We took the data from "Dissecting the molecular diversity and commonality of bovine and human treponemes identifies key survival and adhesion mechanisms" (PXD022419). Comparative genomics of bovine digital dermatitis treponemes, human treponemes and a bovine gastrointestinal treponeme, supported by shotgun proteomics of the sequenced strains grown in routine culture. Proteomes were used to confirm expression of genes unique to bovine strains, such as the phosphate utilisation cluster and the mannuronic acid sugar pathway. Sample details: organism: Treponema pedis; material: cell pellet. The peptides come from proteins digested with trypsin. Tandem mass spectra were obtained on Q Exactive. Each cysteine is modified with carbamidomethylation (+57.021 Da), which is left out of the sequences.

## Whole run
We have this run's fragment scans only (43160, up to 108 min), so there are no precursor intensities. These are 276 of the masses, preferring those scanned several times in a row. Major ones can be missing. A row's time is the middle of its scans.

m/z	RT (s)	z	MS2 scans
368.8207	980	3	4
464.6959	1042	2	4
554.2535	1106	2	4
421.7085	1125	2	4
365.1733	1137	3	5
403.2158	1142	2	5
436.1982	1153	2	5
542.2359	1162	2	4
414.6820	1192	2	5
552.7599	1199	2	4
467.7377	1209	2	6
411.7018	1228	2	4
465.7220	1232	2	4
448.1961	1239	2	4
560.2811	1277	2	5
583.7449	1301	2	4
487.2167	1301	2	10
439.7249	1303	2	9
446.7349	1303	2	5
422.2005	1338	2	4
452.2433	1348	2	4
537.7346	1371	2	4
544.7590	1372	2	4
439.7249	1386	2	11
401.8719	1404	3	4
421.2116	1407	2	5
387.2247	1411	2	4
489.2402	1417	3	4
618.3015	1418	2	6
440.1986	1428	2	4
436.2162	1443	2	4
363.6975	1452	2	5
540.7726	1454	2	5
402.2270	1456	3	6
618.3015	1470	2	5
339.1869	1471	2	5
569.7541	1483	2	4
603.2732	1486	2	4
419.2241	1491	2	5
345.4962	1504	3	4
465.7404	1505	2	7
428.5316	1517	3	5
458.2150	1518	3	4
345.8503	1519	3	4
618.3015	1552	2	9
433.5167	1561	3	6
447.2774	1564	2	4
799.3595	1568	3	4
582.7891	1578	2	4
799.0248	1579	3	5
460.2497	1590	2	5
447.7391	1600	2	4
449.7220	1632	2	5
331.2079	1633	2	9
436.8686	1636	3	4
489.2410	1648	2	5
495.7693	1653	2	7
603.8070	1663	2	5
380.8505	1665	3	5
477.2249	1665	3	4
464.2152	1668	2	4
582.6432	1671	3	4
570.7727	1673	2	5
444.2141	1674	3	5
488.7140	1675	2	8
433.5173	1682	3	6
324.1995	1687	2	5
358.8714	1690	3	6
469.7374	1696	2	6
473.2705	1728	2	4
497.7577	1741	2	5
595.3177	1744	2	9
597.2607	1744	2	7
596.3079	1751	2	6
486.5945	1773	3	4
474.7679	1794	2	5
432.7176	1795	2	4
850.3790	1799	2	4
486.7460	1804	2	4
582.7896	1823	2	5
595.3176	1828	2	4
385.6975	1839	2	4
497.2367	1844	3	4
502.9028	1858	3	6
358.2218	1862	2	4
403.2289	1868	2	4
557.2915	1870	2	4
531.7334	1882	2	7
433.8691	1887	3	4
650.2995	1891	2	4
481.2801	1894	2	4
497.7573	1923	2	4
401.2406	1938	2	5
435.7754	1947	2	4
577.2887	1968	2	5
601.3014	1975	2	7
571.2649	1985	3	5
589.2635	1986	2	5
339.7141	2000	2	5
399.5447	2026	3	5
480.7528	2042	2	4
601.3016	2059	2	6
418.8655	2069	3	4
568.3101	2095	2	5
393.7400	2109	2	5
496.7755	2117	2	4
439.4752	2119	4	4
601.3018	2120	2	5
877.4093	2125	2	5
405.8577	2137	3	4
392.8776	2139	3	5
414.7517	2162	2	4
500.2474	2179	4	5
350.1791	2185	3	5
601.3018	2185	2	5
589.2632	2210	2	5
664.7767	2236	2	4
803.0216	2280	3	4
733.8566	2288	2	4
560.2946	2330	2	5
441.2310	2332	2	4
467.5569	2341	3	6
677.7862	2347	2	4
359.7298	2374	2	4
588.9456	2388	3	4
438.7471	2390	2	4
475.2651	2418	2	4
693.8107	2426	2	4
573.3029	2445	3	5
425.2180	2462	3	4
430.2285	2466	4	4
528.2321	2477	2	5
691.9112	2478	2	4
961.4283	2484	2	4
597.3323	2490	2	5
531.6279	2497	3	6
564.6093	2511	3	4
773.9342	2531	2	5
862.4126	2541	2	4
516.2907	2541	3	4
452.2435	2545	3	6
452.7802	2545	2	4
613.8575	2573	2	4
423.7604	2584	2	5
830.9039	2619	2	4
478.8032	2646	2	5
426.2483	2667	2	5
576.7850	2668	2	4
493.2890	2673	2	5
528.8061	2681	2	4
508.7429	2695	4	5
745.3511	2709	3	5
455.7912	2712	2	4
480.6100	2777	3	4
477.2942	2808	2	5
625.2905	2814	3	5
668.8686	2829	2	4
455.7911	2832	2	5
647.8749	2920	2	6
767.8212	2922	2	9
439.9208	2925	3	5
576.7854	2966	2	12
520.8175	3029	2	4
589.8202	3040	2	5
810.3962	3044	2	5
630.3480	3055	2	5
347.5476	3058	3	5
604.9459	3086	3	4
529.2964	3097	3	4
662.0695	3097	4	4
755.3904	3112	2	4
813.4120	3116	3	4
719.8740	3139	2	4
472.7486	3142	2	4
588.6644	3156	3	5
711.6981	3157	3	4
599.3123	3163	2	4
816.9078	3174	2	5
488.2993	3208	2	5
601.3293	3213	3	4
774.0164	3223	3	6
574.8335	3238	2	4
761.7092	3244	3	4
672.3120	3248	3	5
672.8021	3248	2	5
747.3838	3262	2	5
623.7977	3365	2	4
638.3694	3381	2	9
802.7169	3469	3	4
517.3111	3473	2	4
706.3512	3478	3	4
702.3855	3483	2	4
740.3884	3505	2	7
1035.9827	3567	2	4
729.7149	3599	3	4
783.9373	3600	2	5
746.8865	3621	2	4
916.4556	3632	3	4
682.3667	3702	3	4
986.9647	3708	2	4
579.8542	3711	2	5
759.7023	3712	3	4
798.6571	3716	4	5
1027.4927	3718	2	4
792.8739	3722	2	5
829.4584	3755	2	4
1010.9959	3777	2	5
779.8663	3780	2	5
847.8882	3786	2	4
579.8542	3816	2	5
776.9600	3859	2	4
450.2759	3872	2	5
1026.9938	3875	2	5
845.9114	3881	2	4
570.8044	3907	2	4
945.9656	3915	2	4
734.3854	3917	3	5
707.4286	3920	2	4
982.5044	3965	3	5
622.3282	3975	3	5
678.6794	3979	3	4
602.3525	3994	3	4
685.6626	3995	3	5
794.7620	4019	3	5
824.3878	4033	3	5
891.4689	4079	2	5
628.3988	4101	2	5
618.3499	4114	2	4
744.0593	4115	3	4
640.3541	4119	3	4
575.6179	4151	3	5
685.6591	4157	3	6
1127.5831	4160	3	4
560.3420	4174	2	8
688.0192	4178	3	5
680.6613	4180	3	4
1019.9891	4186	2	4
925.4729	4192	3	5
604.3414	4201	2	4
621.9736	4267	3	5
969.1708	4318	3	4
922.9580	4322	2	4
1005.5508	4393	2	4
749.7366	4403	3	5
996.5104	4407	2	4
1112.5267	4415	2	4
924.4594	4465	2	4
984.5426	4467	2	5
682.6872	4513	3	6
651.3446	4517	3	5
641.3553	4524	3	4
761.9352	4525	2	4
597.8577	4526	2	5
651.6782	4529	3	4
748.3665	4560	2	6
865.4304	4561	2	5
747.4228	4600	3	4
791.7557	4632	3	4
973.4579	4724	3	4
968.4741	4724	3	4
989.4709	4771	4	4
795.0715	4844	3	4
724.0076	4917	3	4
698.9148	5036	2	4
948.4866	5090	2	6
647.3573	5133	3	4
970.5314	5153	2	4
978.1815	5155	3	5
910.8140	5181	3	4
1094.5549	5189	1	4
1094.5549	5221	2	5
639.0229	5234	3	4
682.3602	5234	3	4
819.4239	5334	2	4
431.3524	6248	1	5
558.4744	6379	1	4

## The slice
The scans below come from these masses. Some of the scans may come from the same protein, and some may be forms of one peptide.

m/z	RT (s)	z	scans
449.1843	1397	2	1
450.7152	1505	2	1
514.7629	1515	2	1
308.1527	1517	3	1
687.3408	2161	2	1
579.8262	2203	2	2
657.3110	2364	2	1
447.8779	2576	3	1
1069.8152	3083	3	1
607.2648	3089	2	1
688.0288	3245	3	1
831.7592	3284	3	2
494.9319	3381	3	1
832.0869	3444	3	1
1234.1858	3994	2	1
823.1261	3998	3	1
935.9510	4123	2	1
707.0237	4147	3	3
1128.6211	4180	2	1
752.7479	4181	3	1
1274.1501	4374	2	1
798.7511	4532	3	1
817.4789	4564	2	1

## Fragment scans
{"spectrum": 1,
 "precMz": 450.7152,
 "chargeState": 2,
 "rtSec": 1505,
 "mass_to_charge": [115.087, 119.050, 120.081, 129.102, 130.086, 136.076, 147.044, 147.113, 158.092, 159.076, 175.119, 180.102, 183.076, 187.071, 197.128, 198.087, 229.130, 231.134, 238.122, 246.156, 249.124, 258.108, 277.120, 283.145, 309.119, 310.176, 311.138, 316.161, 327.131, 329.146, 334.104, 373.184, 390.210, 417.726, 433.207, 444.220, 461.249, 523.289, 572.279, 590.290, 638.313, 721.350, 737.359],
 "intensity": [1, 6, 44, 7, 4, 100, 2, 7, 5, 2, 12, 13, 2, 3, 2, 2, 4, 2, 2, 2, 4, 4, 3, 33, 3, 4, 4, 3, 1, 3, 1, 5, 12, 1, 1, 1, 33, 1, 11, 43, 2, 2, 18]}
Peak assignments:
imm. Y 136.08
imm. F 120.08
y6 590.29
y5 461.25
a2 283.15
y7 737.36
y4 390.21
y1 175.12
y6-H2O 572.28
y4-NH3 373.18
y1-NH3 158.09
EAG internal 258.11
b2 311.14
y2-NH3 229.13
FE-CO internal 249.12
FE internal 277.12
y3-NH3 316.16
SA internal 159.08
y2 246.16
y5-NH3 444.22
Proposed peptide: YFEAGSAR
Match probability: 99%
Runners-up: -
Source protein: 3-oxoacyl-[acyl-carrier-protein] synthase 2 (fabF, S6A152, Treponema pedis)

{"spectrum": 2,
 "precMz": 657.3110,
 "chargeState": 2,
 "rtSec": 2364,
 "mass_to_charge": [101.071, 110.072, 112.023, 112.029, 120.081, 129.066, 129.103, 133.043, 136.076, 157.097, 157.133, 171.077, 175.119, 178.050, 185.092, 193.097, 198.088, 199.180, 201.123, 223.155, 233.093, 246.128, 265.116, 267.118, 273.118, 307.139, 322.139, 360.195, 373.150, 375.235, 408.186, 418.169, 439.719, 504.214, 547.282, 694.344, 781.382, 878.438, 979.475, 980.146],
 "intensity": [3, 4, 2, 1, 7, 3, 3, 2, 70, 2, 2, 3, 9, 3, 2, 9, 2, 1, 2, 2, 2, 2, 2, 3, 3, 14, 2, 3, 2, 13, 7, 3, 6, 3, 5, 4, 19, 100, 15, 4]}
Peak assignments:
y8 878.44
imm. Y 136.08
y7 781.38
y9 979.48
y3 375.24
y1 175.12
imm. F 120.08
y8^2 439.72
y5 547.28
y6 694.34
b5-H2O 418.17
PS-CO internal 157.10
YT internal 265.12
SI internal 201.12
PS internal 185.09
GYT internal 322.14
Proposed peptide: GGGYTPSFGDSIR
Match probability: 99%
Runners-up: -
Source protein: U32 family peptidase (TPE_1022, S5ZZ67, Treponema pedis)

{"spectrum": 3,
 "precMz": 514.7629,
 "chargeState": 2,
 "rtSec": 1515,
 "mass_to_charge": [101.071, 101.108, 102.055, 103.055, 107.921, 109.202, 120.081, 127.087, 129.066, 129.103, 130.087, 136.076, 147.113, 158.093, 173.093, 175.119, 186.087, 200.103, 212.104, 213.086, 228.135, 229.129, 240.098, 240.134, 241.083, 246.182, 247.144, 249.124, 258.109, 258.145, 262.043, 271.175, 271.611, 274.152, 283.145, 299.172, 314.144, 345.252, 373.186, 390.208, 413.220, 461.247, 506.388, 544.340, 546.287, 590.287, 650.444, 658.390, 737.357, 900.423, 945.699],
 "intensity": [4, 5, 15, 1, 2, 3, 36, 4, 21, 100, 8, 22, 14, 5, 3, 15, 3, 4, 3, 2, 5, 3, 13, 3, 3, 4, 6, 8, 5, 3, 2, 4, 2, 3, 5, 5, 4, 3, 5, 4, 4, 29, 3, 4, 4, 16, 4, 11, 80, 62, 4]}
Against scan 1, the neutral mass is about 128.10 Da heavier. The peaks in common include scan 1's y1, y4, y5, y6 and y7.
Peak assignments:
y7 737.36
y8 900.42
imm. F 120.08
y5 461.25
imm. Y 136.08
AG internal 129.07
y6 590.29
imm. E 102.06
y1 175.12
EAG-H2O internal 240.10
y1-NH3 158.09
EAG internal 258.11
y4-NH3 373.19
a1 101.11
AG-CO internal 101.07
y4 390.21
b2-H2O 274.15
y2-NH3 229.13
Proposed peptide: KYFEAGSAR
Match probability: 99%
Runners-up: -
Source protein: 3-oxoacyl-[acyl-carrier-protein] synthase 2 (fabF, S6A152, Treponema pedis)

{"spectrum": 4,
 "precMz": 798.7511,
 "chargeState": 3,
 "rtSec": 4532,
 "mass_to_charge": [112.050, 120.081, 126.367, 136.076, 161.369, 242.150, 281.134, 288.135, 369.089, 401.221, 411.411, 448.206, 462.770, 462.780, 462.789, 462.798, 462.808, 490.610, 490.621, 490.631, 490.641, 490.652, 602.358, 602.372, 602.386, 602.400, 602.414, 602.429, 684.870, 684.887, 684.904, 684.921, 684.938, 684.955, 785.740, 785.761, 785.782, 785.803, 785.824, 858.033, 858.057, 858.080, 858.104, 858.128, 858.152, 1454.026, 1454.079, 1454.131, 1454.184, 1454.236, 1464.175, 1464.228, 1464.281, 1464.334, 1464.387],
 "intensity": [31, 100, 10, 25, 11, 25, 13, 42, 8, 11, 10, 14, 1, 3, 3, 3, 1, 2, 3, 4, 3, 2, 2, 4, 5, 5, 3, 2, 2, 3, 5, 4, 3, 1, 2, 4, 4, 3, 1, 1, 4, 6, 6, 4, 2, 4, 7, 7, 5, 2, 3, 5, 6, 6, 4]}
Peak assignments: no ion series assigned
Proposed peptide: unidentified

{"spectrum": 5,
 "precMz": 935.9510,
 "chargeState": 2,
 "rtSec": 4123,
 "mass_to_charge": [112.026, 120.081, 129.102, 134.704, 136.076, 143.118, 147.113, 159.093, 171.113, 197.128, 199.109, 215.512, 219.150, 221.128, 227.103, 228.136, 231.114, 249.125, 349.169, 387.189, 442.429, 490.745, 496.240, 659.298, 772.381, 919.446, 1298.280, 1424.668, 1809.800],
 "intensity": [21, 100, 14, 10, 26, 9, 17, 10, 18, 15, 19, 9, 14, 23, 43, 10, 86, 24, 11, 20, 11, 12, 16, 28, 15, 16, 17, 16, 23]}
Peak assignments:
imm. F 120.08
b2-H2O 231.11
PE internal 227.10
y5 659.30
imm. Y 136.08
b2 249.13
a2 221.13
y1 147.11
y4 496.24
y7 919.45
y6 772.38
y1-H2O 129.10
y3 349.17
Proposed peptide: FTLPESYNFLYFSDK
Match probability: 99%
Runners-up: -
Source protein: U32 family peptidase (TPE_1022, S5ZZ67, Treponema pedis)

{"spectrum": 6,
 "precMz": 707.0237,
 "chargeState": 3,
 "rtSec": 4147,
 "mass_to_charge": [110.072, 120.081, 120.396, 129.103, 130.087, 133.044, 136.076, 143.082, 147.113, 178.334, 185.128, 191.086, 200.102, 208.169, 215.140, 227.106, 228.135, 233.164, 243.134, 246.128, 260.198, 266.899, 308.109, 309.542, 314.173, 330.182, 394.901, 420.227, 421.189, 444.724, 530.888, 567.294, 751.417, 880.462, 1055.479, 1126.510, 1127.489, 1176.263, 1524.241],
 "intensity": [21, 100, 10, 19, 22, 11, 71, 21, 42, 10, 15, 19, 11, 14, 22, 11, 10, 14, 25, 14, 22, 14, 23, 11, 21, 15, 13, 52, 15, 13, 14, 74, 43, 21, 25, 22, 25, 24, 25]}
Peak assignments:
imm. F 120.08
y4 567.29
y3 420.23
y6 751.42
y1 147.11
LE internal 243.13
b11 1055.48
FC internal 308.11
y2 260.20
b12 1126.51
y1-NH3 130.09
LE-CO internal 215.14
ALE internal 314.17
y7 880.46
imm. H 110.07
AA internal 143.08
y1-H2O 129.10
a2 191.09
AL internal 185.13
IFC internal 421.19
GAA internal 200.10
imm. C(cam) 133.04
Proposed peptide: SMIGHCLGAAGALEAIFCIK
Match probability: 90%
Runners-up: -
Source protein: 3-oxoacyl-[acyl-carrier-protein] synthase 2 (fabF, S6A152, Treponema pedis)

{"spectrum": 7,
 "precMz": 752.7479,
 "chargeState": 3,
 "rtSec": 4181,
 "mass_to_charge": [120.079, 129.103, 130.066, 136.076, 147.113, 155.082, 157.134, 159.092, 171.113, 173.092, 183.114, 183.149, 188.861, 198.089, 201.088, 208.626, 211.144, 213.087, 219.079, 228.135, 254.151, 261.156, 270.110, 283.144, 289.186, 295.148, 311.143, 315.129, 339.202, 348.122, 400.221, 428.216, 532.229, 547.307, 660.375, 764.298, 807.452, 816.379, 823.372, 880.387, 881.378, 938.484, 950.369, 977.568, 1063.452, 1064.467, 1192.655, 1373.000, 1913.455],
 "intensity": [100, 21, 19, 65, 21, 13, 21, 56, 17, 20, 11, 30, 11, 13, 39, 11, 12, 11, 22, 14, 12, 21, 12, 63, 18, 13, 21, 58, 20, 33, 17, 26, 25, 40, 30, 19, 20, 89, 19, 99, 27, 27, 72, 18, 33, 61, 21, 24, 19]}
Peak assignments:
imm. F 120.08
b3 315.13
y5 547.31
b2 201.09
b4 428.22
y1 147.11
y1-H2O 129.10
y12 1192.66
y7 807.45
a2 173.09
PLQ internal 339.20
y2-NH3^2 130.07
y9 977.57
a4 400.22
Proposed peptide: AENILNPLQAGGTGIFLGTIEK
Match probability: 90%
Runners-up: -
Source protein: U32 family peptidase (TPE_1022, S5ZZ67, Treponema pedis)

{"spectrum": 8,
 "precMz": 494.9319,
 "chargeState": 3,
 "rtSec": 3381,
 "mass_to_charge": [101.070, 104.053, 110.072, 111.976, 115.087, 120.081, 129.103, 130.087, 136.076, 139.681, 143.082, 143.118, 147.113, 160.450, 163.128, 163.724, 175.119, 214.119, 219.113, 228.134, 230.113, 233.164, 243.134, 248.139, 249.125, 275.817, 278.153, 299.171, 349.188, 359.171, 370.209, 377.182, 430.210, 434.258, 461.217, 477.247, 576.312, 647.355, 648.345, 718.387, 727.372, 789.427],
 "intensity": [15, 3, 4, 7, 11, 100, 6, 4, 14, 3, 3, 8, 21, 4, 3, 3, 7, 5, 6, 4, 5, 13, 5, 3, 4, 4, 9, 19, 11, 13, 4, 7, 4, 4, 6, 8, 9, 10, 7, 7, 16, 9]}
Peak assignments:
imm. F 120.08
y1 147.11
AVQ internal 299.17
imm. Q 101.07
b3-H2O 359.17
AA-CO internal 115.09
y3 349.19
y6 647.36
y8 789.43
y5 576.31
y2 278.15
y4 477.25
y7 718.39
b3 377.18
FA internal 219.11
y1-H2O 129.10
AAA internal 214.12
TQ internal 230.11
VQ internal 228.13
y1-NH3 130.09
b2 249.13
AAVQ internal 370.21
VQAM internal 430.21
AA internal 143.08
imm. M 104.05
Proposed peptide: FTQFAVAAAVQAMK
Match probability: 99%
Runners-up: -
Source protein: 3-oxoacyl-[acyl-carrier-protein] synthase 2 (fabF, S6A152, Treponema pedis)

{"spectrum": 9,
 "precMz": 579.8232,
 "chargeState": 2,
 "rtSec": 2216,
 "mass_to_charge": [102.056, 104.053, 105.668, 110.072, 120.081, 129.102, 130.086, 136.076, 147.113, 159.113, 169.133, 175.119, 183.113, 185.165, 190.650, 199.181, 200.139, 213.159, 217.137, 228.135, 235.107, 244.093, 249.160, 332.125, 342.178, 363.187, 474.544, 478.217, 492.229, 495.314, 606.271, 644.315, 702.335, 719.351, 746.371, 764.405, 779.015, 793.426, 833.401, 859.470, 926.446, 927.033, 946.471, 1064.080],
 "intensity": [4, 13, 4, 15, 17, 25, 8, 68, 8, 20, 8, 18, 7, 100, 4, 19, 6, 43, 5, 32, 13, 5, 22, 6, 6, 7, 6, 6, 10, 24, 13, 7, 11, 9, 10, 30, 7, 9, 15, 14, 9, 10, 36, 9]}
Peak assignments:
a2 185.17
b2 213.16
y8 946.47
y1-H2O 129.10
y7 833.40
y5 606.27
y6-NH3 702.34
y4 492.23
y6 719.35
y1-NH3 130.09
y1 147.11
y3 363.19
NLN internal 342.18
imm. E 102.06
Proposed peptide: VIINLNEDTK
Match probability: 99%
Runners-up: -
Source protein: U32 family peptidase (TPE_1022, S5ZZ67, Treponema pedis)

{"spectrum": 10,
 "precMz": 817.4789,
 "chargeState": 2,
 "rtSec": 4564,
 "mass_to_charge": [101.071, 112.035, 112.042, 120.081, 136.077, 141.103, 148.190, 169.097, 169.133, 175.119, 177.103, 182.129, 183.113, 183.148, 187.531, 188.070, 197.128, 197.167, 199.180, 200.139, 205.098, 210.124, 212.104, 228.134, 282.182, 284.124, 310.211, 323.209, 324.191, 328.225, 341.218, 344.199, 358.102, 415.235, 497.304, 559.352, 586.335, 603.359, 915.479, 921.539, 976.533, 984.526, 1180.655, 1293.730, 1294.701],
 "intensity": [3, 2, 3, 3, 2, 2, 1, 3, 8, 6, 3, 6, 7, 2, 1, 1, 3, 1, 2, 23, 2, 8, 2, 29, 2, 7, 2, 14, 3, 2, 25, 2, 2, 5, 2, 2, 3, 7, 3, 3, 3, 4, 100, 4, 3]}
Peak assignments:
y10 1180.66
b2 228.13
b3 341.22
a2 200.14
b3-H2O 323.21
PV-CO internal 169.13
b2-H2O 210.12
y5 603.36
y1 175.12
PVFA internal 415.24
y8 984.53
y11 1293.73
PV internal 197.13
PA internal 169.10
b3-NH3 324.19
y5-NH3 586.34
a1 101.07
imm. F 120.08
PVF internal 344.20
IPV internal 310.21
imm. Y 136.08
PA-CO internal 141.10
PAL internal 282.18
Proposed peptide: QVLIPVFAYPALFR
Match probability: 90%
Runners-up: -
Source protein: U32 family peptidase (TPE_1022, S5ZZ67, Treponema pedis)

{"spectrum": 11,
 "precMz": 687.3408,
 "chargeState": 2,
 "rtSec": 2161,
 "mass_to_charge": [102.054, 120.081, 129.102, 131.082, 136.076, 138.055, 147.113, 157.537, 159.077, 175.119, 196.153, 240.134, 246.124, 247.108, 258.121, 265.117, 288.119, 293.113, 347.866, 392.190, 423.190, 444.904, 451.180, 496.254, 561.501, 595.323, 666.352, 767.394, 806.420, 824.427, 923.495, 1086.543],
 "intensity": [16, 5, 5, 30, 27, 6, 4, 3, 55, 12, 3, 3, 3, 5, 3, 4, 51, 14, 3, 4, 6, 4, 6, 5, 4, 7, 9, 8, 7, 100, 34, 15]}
Peak assignments:
y8 824.43
b2 159.08
b3 288.12
y9 923.50
a2 131.08
imm. Y 136.08
imm. E 102.05
y10 1086.54
EY internal 293.11
y1 175.12
y6 666.35
y7 767.39
y5 595.32
y8-H2O 806.42
a4 423.19
b4 451.18
y4 496.25
EY-CO internal 265.12
y3-NH3 392.19
Proposed peptide: SAEYVGTAVSAYR
Match probability: 99%
Runners-up: -
Source protein: U32 family peptidase (TPE_1022, S5ZZ67, Treponema pedis)

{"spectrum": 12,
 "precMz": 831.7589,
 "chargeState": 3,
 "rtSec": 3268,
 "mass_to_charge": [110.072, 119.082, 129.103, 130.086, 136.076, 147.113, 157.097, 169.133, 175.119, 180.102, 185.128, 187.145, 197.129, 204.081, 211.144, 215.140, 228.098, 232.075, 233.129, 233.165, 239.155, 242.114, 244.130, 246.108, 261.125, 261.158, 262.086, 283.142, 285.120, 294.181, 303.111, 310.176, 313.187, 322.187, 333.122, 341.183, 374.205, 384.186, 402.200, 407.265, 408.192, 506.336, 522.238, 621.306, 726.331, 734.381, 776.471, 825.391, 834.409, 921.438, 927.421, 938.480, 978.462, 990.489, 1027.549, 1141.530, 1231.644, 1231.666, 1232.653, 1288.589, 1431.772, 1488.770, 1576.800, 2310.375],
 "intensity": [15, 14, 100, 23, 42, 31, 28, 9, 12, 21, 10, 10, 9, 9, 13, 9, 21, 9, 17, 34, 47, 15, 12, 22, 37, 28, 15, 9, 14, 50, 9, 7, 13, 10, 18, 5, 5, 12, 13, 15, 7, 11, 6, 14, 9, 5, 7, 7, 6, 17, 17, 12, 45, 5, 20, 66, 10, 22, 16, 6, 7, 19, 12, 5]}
Peak assignments:
a2 129.10
y2 294.18
y1 147.11
b2 157.10
y1-NH3 130.09
y12 1231.67
SGT internal 246.11
SGT-H2O internal 228.10
TCA internal 333.12
y3 407.27
imm. H 110.07
b5 402.20
b5-H2O 384.19
b3 244.13
y4 506.34
CAA internal 303.11
b4-H2O 283.14
y14 1431.77
y7 776.47
a5 374.21
Proposed peptide: GVSGTITCAASGSLGFGGHNGVVIFK
Match probability: 90%
Runners-up: -
Source protein: 3-oxoacyl-[acyl-carrier-protein] synthase 2 (fabF, S6A152, Treponema pedis)

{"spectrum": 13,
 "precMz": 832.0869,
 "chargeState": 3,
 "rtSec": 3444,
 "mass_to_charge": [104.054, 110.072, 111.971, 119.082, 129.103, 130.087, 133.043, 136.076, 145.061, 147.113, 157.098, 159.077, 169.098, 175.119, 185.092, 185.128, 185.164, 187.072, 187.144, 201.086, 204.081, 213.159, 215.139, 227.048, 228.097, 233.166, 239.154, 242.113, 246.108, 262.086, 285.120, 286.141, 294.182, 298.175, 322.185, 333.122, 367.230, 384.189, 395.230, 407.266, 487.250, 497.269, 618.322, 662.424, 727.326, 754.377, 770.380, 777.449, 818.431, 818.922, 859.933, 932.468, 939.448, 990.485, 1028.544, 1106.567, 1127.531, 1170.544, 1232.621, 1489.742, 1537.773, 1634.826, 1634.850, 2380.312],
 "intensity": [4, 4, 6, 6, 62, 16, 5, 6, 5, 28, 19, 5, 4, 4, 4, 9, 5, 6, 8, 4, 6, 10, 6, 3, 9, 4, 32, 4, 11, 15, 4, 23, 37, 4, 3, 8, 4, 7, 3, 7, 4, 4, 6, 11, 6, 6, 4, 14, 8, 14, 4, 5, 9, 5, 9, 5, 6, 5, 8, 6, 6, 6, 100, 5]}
Compared with scan 12, this peptide measures about 0.98 Da heavier. Recurring here: that scan's b2, y1, y2 and y3. Moved by the same mass: scan 12's y7 to 777.45.
Peak assignments:
a2 129.10
y2 294.18
y1 147.11
b2 157.10
y1-NH3 130.09
y7 777.45
y6 662.42
SGT internal 246.11
SGT-H2O internal 228.10
y10 1028.54
y12 1232.62
TCA internal 333.12
y3 407.27
b5-H2O 384.19
imm. C(cam) 133.04
y20^2 990.49
y18^2 859.93
imm. H 110.07
b6-H2O 497.27
Proposed peptide: GVSGTITCAASGSLGFGGHN(deam)GVVIFK
Match probability: 90%
Runners-up: -
Source protein: 3-oxoacyl-[acyl-carrier-protein] synthase 2 (fabF, S6A152, Treponema pedis)

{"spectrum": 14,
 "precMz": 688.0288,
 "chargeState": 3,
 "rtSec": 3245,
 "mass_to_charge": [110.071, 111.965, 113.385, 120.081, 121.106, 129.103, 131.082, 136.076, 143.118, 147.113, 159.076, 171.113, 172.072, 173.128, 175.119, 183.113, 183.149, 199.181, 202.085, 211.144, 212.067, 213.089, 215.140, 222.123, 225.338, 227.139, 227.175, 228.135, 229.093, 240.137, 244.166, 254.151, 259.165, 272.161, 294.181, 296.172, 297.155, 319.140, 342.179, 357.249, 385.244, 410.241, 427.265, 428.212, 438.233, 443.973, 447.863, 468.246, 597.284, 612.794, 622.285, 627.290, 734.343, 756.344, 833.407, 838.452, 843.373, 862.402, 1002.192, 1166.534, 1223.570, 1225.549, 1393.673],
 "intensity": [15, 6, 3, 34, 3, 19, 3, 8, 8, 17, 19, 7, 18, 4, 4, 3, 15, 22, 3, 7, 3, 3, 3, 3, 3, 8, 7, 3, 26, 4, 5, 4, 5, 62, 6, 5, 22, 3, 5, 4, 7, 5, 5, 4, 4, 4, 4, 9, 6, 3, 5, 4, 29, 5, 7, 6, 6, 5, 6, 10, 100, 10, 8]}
Peak assignments:
y11 1223.57
b3 272.16
imm. F 120.08
y6 734.34
GNG internal 229.09
II-CO internal 199.18
b2 159.08
y1-H2O 129.10
GN internal 172.07
y1 147.11
imm. H 110.07
y10 1166.53
y4 468.25
GI-CO internal 143.12
y13 1393.67
y7 833.41
b4 385.24
II internal 227.18
GI internal 171.11
y5 597.28
y2 294.18
a3 244.17
LGNG internal 342.18
a4 357.25
b3-H2O 254.15
a2 131.08
GIG internal 228.14
Proposed peptide: TGIILGNGIGGFEVHESSFK
Match probability: 99%
Runners-up: -
Source protein: 3-oxoacyl-[acyl-carrier-protein] synthase 2 (fabF, S6A152, Treponema pedis)

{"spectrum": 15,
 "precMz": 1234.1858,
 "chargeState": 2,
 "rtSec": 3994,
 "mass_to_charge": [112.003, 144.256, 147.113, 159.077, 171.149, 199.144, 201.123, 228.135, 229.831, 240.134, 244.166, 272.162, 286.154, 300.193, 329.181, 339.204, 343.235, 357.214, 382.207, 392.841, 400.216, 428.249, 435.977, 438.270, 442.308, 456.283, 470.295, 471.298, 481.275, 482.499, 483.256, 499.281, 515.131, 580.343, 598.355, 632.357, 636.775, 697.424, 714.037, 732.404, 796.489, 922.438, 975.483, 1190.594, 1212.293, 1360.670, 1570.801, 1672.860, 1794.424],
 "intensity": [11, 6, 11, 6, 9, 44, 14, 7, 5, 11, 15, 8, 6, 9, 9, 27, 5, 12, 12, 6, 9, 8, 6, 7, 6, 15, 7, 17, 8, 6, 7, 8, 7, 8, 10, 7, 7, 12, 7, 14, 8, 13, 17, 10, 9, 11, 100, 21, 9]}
Peak assignments:
y14 1570.80
b2 199.14
y8 975.48
b5 456.28
y6 732.40
VT internal 201.12
VVTG internal 357.21
PLGN internal 382.21
b8 697.42
y12 1360.67
y1 147.11
y3-NH3 300.19
NTL internal 329.18
a2 171.15
b9 796.49
TGI internal 272.16
y4-NH3 428.25
b5-H2O 438.27
LN internal 228.14
PLGNT internal 483.26
TG internal 159.08
Proposed peptide: VVVTGIGAVTPLGNTLNETWQGIK
Match probability: 90%
Runners-up: -
Source protein: 3-oxoacyl-[acyl-carrier-protein] synthase 2 (fabF, S6A152, Treponema pedis)

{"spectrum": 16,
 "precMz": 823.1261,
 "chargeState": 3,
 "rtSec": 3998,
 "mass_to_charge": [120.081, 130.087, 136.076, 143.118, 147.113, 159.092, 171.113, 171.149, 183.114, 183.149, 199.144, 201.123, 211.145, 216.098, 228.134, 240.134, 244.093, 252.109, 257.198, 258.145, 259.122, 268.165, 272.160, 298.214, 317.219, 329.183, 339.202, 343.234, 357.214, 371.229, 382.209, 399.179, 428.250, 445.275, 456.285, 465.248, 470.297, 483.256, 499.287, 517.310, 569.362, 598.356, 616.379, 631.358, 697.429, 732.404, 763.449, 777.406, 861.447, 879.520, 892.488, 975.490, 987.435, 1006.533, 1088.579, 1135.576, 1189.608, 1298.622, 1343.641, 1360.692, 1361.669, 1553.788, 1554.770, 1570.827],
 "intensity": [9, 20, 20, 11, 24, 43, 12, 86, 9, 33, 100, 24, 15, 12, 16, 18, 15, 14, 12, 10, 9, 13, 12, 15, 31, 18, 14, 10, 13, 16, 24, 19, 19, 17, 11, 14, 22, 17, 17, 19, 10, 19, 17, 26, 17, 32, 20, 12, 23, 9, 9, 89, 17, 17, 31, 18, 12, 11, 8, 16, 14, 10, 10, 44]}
Same neutral mass as scan 15, at another charge and at about the same time. The peaks in common include that scan's b2, b5, b8, y1, y6, y8, y12 and y14.
Peak assignments:
b2 199.14
y8 975.49
a2 171.15
y14 1570.83
imm. W 159.09
PL-CO internal 183.15
y6 732.40
y3 317.22
y9 1088.58
y5 631.36
PLGN internal 382.21
VT internal 201.12
y1 147.11
y7 861.45
y1-NH3 130.09
y4-NH3 428.25
VTG-H2O internal 240.13
NTL internal 329.18
PLGNT internal 483.26
y4 445.28
y19^2 1006.53
b8 697.43
LN internal 228.13
VTGI internal 371.23
y12 1360.69
PL internal 211.15
b3 298.21
NE internal 244.09
VVTG internal 357.21
PLG internal 268.17
TGI internal 272.16
y14-NH3^2 777.41
y10 1189.61
NT internal 216.10
GI internal 171.11
b5 456.29
GI-CO internal 143.12
VTG internal 258.15
b6 569.36
y14-NH3 1553.79
VT-H2O internal 183.11
b10-H2O 879.52
Proposed peptide: VVVTGIGAVTPLGNTLNETWQGIK
Match probability: 99%
Runners-up: -
Source protein: 3-oxoacyl-[acyl-carrier-protein] synthase 2 (fabF, S6A152, Treponema pedis)

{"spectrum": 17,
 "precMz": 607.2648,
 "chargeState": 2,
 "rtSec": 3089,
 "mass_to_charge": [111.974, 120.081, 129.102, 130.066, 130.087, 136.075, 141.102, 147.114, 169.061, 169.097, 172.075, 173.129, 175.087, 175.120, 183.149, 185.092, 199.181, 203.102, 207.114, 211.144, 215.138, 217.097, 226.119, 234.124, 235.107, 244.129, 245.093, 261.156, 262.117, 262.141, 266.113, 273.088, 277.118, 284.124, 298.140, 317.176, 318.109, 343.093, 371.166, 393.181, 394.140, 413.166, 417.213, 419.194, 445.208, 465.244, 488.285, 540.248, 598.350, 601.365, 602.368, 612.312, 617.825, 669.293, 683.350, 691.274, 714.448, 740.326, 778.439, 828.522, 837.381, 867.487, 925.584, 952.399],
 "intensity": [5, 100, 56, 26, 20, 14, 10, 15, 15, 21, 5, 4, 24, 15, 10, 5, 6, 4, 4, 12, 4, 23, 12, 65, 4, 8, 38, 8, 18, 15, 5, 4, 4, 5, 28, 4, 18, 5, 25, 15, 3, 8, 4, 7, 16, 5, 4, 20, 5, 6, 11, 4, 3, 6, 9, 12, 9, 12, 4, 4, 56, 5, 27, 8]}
Peak assignments:
imm. F 120.08
a2 234.12
y7 837.38
y1-H2O 129.10
b2-NH3 245.09
PAE internal 298.14
PA internal 169.10
y4 540.25
y1-NH3 130.09
b2 262.12
PAEF internal 445.21
y2 262.14
y1 147.11
y3 393.18
y6 740.33
PAEFMD internal 691.27
PA-CO internal 141.10
DPAE internal 413.17
y2-H2O 244.13
b8 952.40
y7^2 419.19
y5 669.29
DPA internal 284.12
EF internal 277.12
FMD internal 394.14
Proposed peptide: NFDPAEFMDK
Match probability: 99%
Runners-up: -
Source protein: 3-oxoacyl-[acyl-carrier-protein] synthase 2 (fabF, S6A152, Treponema pedis)

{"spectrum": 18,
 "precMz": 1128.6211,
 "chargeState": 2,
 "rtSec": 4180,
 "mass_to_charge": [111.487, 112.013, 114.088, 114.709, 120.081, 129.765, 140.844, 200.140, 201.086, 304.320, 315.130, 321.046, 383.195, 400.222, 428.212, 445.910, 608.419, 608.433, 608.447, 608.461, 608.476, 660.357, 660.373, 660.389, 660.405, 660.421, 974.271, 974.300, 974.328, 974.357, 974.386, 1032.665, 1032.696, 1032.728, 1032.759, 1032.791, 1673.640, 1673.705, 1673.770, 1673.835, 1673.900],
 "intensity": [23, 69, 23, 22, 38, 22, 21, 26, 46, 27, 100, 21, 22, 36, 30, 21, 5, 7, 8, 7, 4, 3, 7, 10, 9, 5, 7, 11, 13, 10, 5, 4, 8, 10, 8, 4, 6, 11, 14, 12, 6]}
Same neutral mass as scan 7, at another charge and at about the same time. The peaks in common include scan 7's b2, b3 and b4.
Peak assignments:
b3 315.13
b2 201.09
imm. F 120.08
a4 400.22
b4 428.21
y6 660.39
Proposed peptide: AENILNPLQAGGTGIFLGTIEK
Match probability: 60%
Runners-up: -
Source protein: U32 family peptidase (TPE_1022, S5ZZ67, Treponema pedis), if the peptide is right

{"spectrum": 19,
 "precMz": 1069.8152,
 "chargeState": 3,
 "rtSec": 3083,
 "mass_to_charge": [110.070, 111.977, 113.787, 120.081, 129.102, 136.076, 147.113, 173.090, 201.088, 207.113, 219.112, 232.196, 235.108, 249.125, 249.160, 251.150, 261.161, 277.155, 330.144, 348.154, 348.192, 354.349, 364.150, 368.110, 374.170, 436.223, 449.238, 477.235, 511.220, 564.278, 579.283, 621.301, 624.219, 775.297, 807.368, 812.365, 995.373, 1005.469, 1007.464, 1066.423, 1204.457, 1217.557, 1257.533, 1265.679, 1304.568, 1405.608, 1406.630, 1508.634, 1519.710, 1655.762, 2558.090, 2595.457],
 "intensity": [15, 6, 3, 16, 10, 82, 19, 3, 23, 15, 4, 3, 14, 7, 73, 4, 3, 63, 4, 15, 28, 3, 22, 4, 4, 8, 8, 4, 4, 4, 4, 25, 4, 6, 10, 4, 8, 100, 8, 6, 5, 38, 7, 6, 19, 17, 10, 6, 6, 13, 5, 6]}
Peak assignments:
y11 1005.47
imm. Y 136.08
a2 249.16
b2 277.16
y13 1217.56
b3 348.19
y7 621.30
AE internal 201.09
YAE internal 364.15
y14 1304.57
y1 147.11
imm. F 120.08
imm. H 110.07
AEF internal 348.15
YA-CO internal 207.11
YA internal 235.11
y17 1655.76
y1-H2O 129.10
y9 807.37
y4 436.22
a4 449.24
YAEF internal 511.22
b4 477.24
AEF-H2O internal 330.14
y6 564.28
HL internal 251.15
FA internal 219.11
AE-CO internal 173.09
Proposed peptide: IYAEFAGYGGSSDAYHLTSPDPTGEGGASAMK
Match probability: 90%
Runners-up: -
Source protein: 3-oxoacyl-[acyl-carrier-protein] synthase 2 (fabF, S6A152, Treponema pedis)

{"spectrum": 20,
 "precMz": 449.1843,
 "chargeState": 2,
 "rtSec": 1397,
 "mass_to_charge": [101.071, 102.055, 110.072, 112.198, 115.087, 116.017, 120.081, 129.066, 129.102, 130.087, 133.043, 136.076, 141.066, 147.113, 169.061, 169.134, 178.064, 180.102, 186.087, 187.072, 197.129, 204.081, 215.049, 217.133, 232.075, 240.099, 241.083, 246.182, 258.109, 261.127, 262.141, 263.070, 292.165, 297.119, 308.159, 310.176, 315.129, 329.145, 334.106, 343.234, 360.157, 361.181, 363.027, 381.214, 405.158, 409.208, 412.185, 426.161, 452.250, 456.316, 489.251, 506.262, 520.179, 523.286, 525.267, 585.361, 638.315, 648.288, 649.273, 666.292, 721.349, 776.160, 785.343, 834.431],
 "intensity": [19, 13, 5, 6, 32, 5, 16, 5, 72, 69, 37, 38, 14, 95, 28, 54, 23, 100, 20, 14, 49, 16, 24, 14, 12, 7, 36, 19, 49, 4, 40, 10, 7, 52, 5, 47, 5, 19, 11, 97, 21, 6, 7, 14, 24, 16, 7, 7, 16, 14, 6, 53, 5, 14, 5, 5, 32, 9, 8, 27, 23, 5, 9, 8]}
Peak assignments:
y1 147.11
y1-H2O 129.10
y1-NH3 130.09
y4 506.26
y2 262.14
imm. C(cam) 133.04
y5 666.29
CPF internal 405.16
PFD internal 360.16
a2 204.08
imm. F 120.08
y3 409.21
b2 232.08
y5-H2O 648.29
y5-NH3 649.27
Proposed peptide: ACCPFDK
Match probability: 99%
Runners-up: -
Source protein: 3-oxoacyl-[acyl-carrier-protein] synthase 2 (fabF, S6A152, Treponema pedis)
Another precursor seems to contribute: LM(ox)DAAAYK/2 at m/z 449.72, with b2 261.13, y2 310.18, y3 381.21, y4 452.25, y5 523.29, y6 638.32

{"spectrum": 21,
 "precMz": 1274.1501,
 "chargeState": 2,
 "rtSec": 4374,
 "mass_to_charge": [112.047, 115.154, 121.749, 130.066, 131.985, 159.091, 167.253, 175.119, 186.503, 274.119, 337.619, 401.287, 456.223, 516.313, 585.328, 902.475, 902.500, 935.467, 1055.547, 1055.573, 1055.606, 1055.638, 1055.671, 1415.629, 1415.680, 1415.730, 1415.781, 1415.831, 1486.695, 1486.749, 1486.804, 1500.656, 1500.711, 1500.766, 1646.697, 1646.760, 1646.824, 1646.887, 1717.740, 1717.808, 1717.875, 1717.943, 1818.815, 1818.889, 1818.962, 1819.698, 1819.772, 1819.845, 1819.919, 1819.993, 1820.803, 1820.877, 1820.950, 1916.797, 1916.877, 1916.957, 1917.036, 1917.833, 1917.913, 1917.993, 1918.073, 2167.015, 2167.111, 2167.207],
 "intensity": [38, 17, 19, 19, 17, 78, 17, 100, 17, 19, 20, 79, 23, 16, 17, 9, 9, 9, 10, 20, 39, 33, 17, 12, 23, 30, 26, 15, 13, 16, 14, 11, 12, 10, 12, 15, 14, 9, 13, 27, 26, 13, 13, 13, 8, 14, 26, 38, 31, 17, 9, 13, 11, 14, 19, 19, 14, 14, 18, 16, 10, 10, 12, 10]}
Peak assignments:
y1 175.12
y3 401.29
imm. W 159.09
y10 1055.61
y14 1415.73
y17 1717.88
y19 1917.99
y4 516.31
y16 1646.82
y15 1486.80
y18 1818.89
Proposed peptide: GVSWTVVTACASGTDALGNALDIIR
Match probability: 90%
Runners-up: -
Source protein: 3-oxoacyl-[acyl-carrier-protein] synthase 2 (fabF, S6A152, Treponema pedis)

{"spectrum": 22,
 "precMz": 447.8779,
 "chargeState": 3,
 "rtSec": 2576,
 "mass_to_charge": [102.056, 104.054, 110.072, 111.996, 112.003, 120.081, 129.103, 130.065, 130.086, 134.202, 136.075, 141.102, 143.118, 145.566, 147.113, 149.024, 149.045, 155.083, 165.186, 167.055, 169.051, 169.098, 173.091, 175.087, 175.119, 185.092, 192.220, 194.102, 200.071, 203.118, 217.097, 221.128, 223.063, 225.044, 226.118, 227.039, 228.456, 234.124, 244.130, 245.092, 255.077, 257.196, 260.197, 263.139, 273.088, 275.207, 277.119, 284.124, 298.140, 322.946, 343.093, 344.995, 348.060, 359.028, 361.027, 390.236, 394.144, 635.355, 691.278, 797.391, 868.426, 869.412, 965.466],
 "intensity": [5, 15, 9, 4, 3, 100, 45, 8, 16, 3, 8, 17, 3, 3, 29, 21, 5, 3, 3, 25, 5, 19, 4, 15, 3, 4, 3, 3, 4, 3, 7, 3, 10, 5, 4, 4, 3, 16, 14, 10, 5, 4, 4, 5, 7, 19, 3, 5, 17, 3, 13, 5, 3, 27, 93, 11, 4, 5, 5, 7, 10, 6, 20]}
Compared with scan 17, this peptide measures about 128.10 Da heavier. The peaks in common include scan 17's y1. Moved by the same mass: scan 17's y2 to 390.24 (y3 here), y5 to 797.39 (y6 here), y6 to 868.43 (y7 here), y7 to 965.47 (y8 here).
Peak assignments:
imm. F 120.08
y1-H2O 129.10
y1 147.11
y8 965.47
y2 275.21
PAE internal 298.14
y1-NH3 130.09
a2 234.12
imm. M 104.05
y3 390.24
y7 868.43
b2-NH3 245.09
y6 797.39
PAEFMD internal 691.28
DPA internal 284.12
imm. E 102.06
y2-H2O 257.20
FMD internal 394.14
Proposed peptide: NFDPAEFMDKK
Match probability: 99%
Runners-up: -
Source protein: 3-oxoacyl-[acyl-carrier-protein] synthase 2 (fabF, S6A152, Treponema pedis)

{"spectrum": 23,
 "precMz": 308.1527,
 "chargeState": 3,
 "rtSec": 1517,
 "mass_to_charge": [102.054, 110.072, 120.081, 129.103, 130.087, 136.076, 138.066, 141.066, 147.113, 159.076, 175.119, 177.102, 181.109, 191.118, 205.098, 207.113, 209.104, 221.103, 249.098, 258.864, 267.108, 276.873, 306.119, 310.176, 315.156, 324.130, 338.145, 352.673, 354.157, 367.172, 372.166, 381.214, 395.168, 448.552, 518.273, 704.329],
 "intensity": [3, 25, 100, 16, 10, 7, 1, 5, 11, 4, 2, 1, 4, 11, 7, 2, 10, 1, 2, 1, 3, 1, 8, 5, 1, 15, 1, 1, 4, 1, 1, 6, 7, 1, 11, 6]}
Peak assignments:
imm. F 120.08
imm. H 110.07
y1-H2O 129.10
GEH internal 324.13
a2 191.12
y4 518.27
y1 147.11
y1-NH3 130.09
HA internal 209.10
GEH-H2O internal 306.12
imm. Y 136.08
FG internal 205.10
GEHA internal 395.17
y3 381.21
y2 310.18
HA-CO internal 181.11
imm. E 102.05
EH internal 267.11
EH-H2O internal 249.10
HAY internal 372.17
y5-H2O^2 315.16
y6^2 352.67
FG-CO internal 177.10
EHA internal 338.15
Proposed peptide: AFGEHAYK
Match probability: 99%
Runners-up: -
Source protein: 3-oxoacyl-[acyl-carrier-protein] synthase 2 (fabF, S6A152, Treponema pedis)

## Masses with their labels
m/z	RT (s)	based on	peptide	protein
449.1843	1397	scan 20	ACCPFDK	fabF
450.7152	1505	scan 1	YFEAGSAR	fabF
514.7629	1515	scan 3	KYFEAGSAR	fabF
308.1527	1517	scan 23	AFGEHAYK	fabF
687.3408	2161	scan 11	SAEYVGTAVSAYR	U32 family peptidase (S5ZZ67)
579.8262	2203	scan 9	VIINLNEDTK	U32 family peptidase (S5ZZ67)
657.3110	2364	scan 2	GGGYTPSFGDSIR	U32 family peptidase (S5ZZ67)
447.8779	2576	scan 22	NFDPAEFMDKK	fabF
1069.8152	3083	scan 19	IYAEFAGYGGSSDAYHLTSPDPTGEGGASAMK	fabF
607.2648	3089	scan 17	NFDPAEFMDK	fabF
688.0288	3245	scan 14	TGIILGNGIGGFEVHESSFK	fabF
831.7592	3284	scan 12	GVSGTITCAASGSLGFGGHNGVVIFK	fabF
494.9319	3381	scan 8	FTQFAVAAAVQAMK	fabF
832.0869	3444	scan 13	GVSGTITCAASGSLGFGGHN(deam)GVVIFK	fabF
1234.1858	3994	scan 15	VVVTGIGAVTPLGNTLNETWQGIK	fabF
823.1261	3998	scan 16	VVVTGIGAVTPLGNTLNETWQGIK	fabF
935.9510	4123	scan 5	FTLPESYNFLYFSDK	U32 family peptidase (S5ZZ67)
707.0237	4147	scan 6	SMIGHCLGAAGALEAIFCIK	fabF
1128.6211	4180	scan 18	AENILNPLQAGGTGIFLGTIEK (uncertain)	U32 family peptidase (S5ZZ67), if the peptide is right
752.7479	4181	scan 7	AENILNPLQAGGTGIFLGTIEK	U32 family peptidase (S5ZZ67)
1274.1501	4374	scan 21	GVSWTVVTACASGTDALGNALDIIR	fabF
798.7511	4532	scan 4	no label	-
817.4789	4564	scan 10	QVLIPVFAYPALFR	U32 family peptidase (S5ZZ67)

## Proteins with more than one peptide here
- Scans 1, 3, 6, 8, 12, 13, 14, 15, 16, 17, 19, 20, 21, 22 and 23: 13 peptides of 3-oxoacyl-[acyl-carrier-protein] synthase 2 (fabF, S6A152, Treponema pedis). These scans cover residues 8-31, 58-68, 76-89, 103-131, 157-181, 222-228, 257-288, 325-332, 340-359 and 390-415 of its 417 residues.
- Scans 2, 5, 7, 9, 10 and 11: 6 peptides of U32 family peptidase (TPE_1022, S5ZZ67, Treponema pedis). These scans cover residues 243-255, 294-315, 343-355, 494-503, 619-632 and 635-649 of its 741 residues. Scan 18 may belong here too.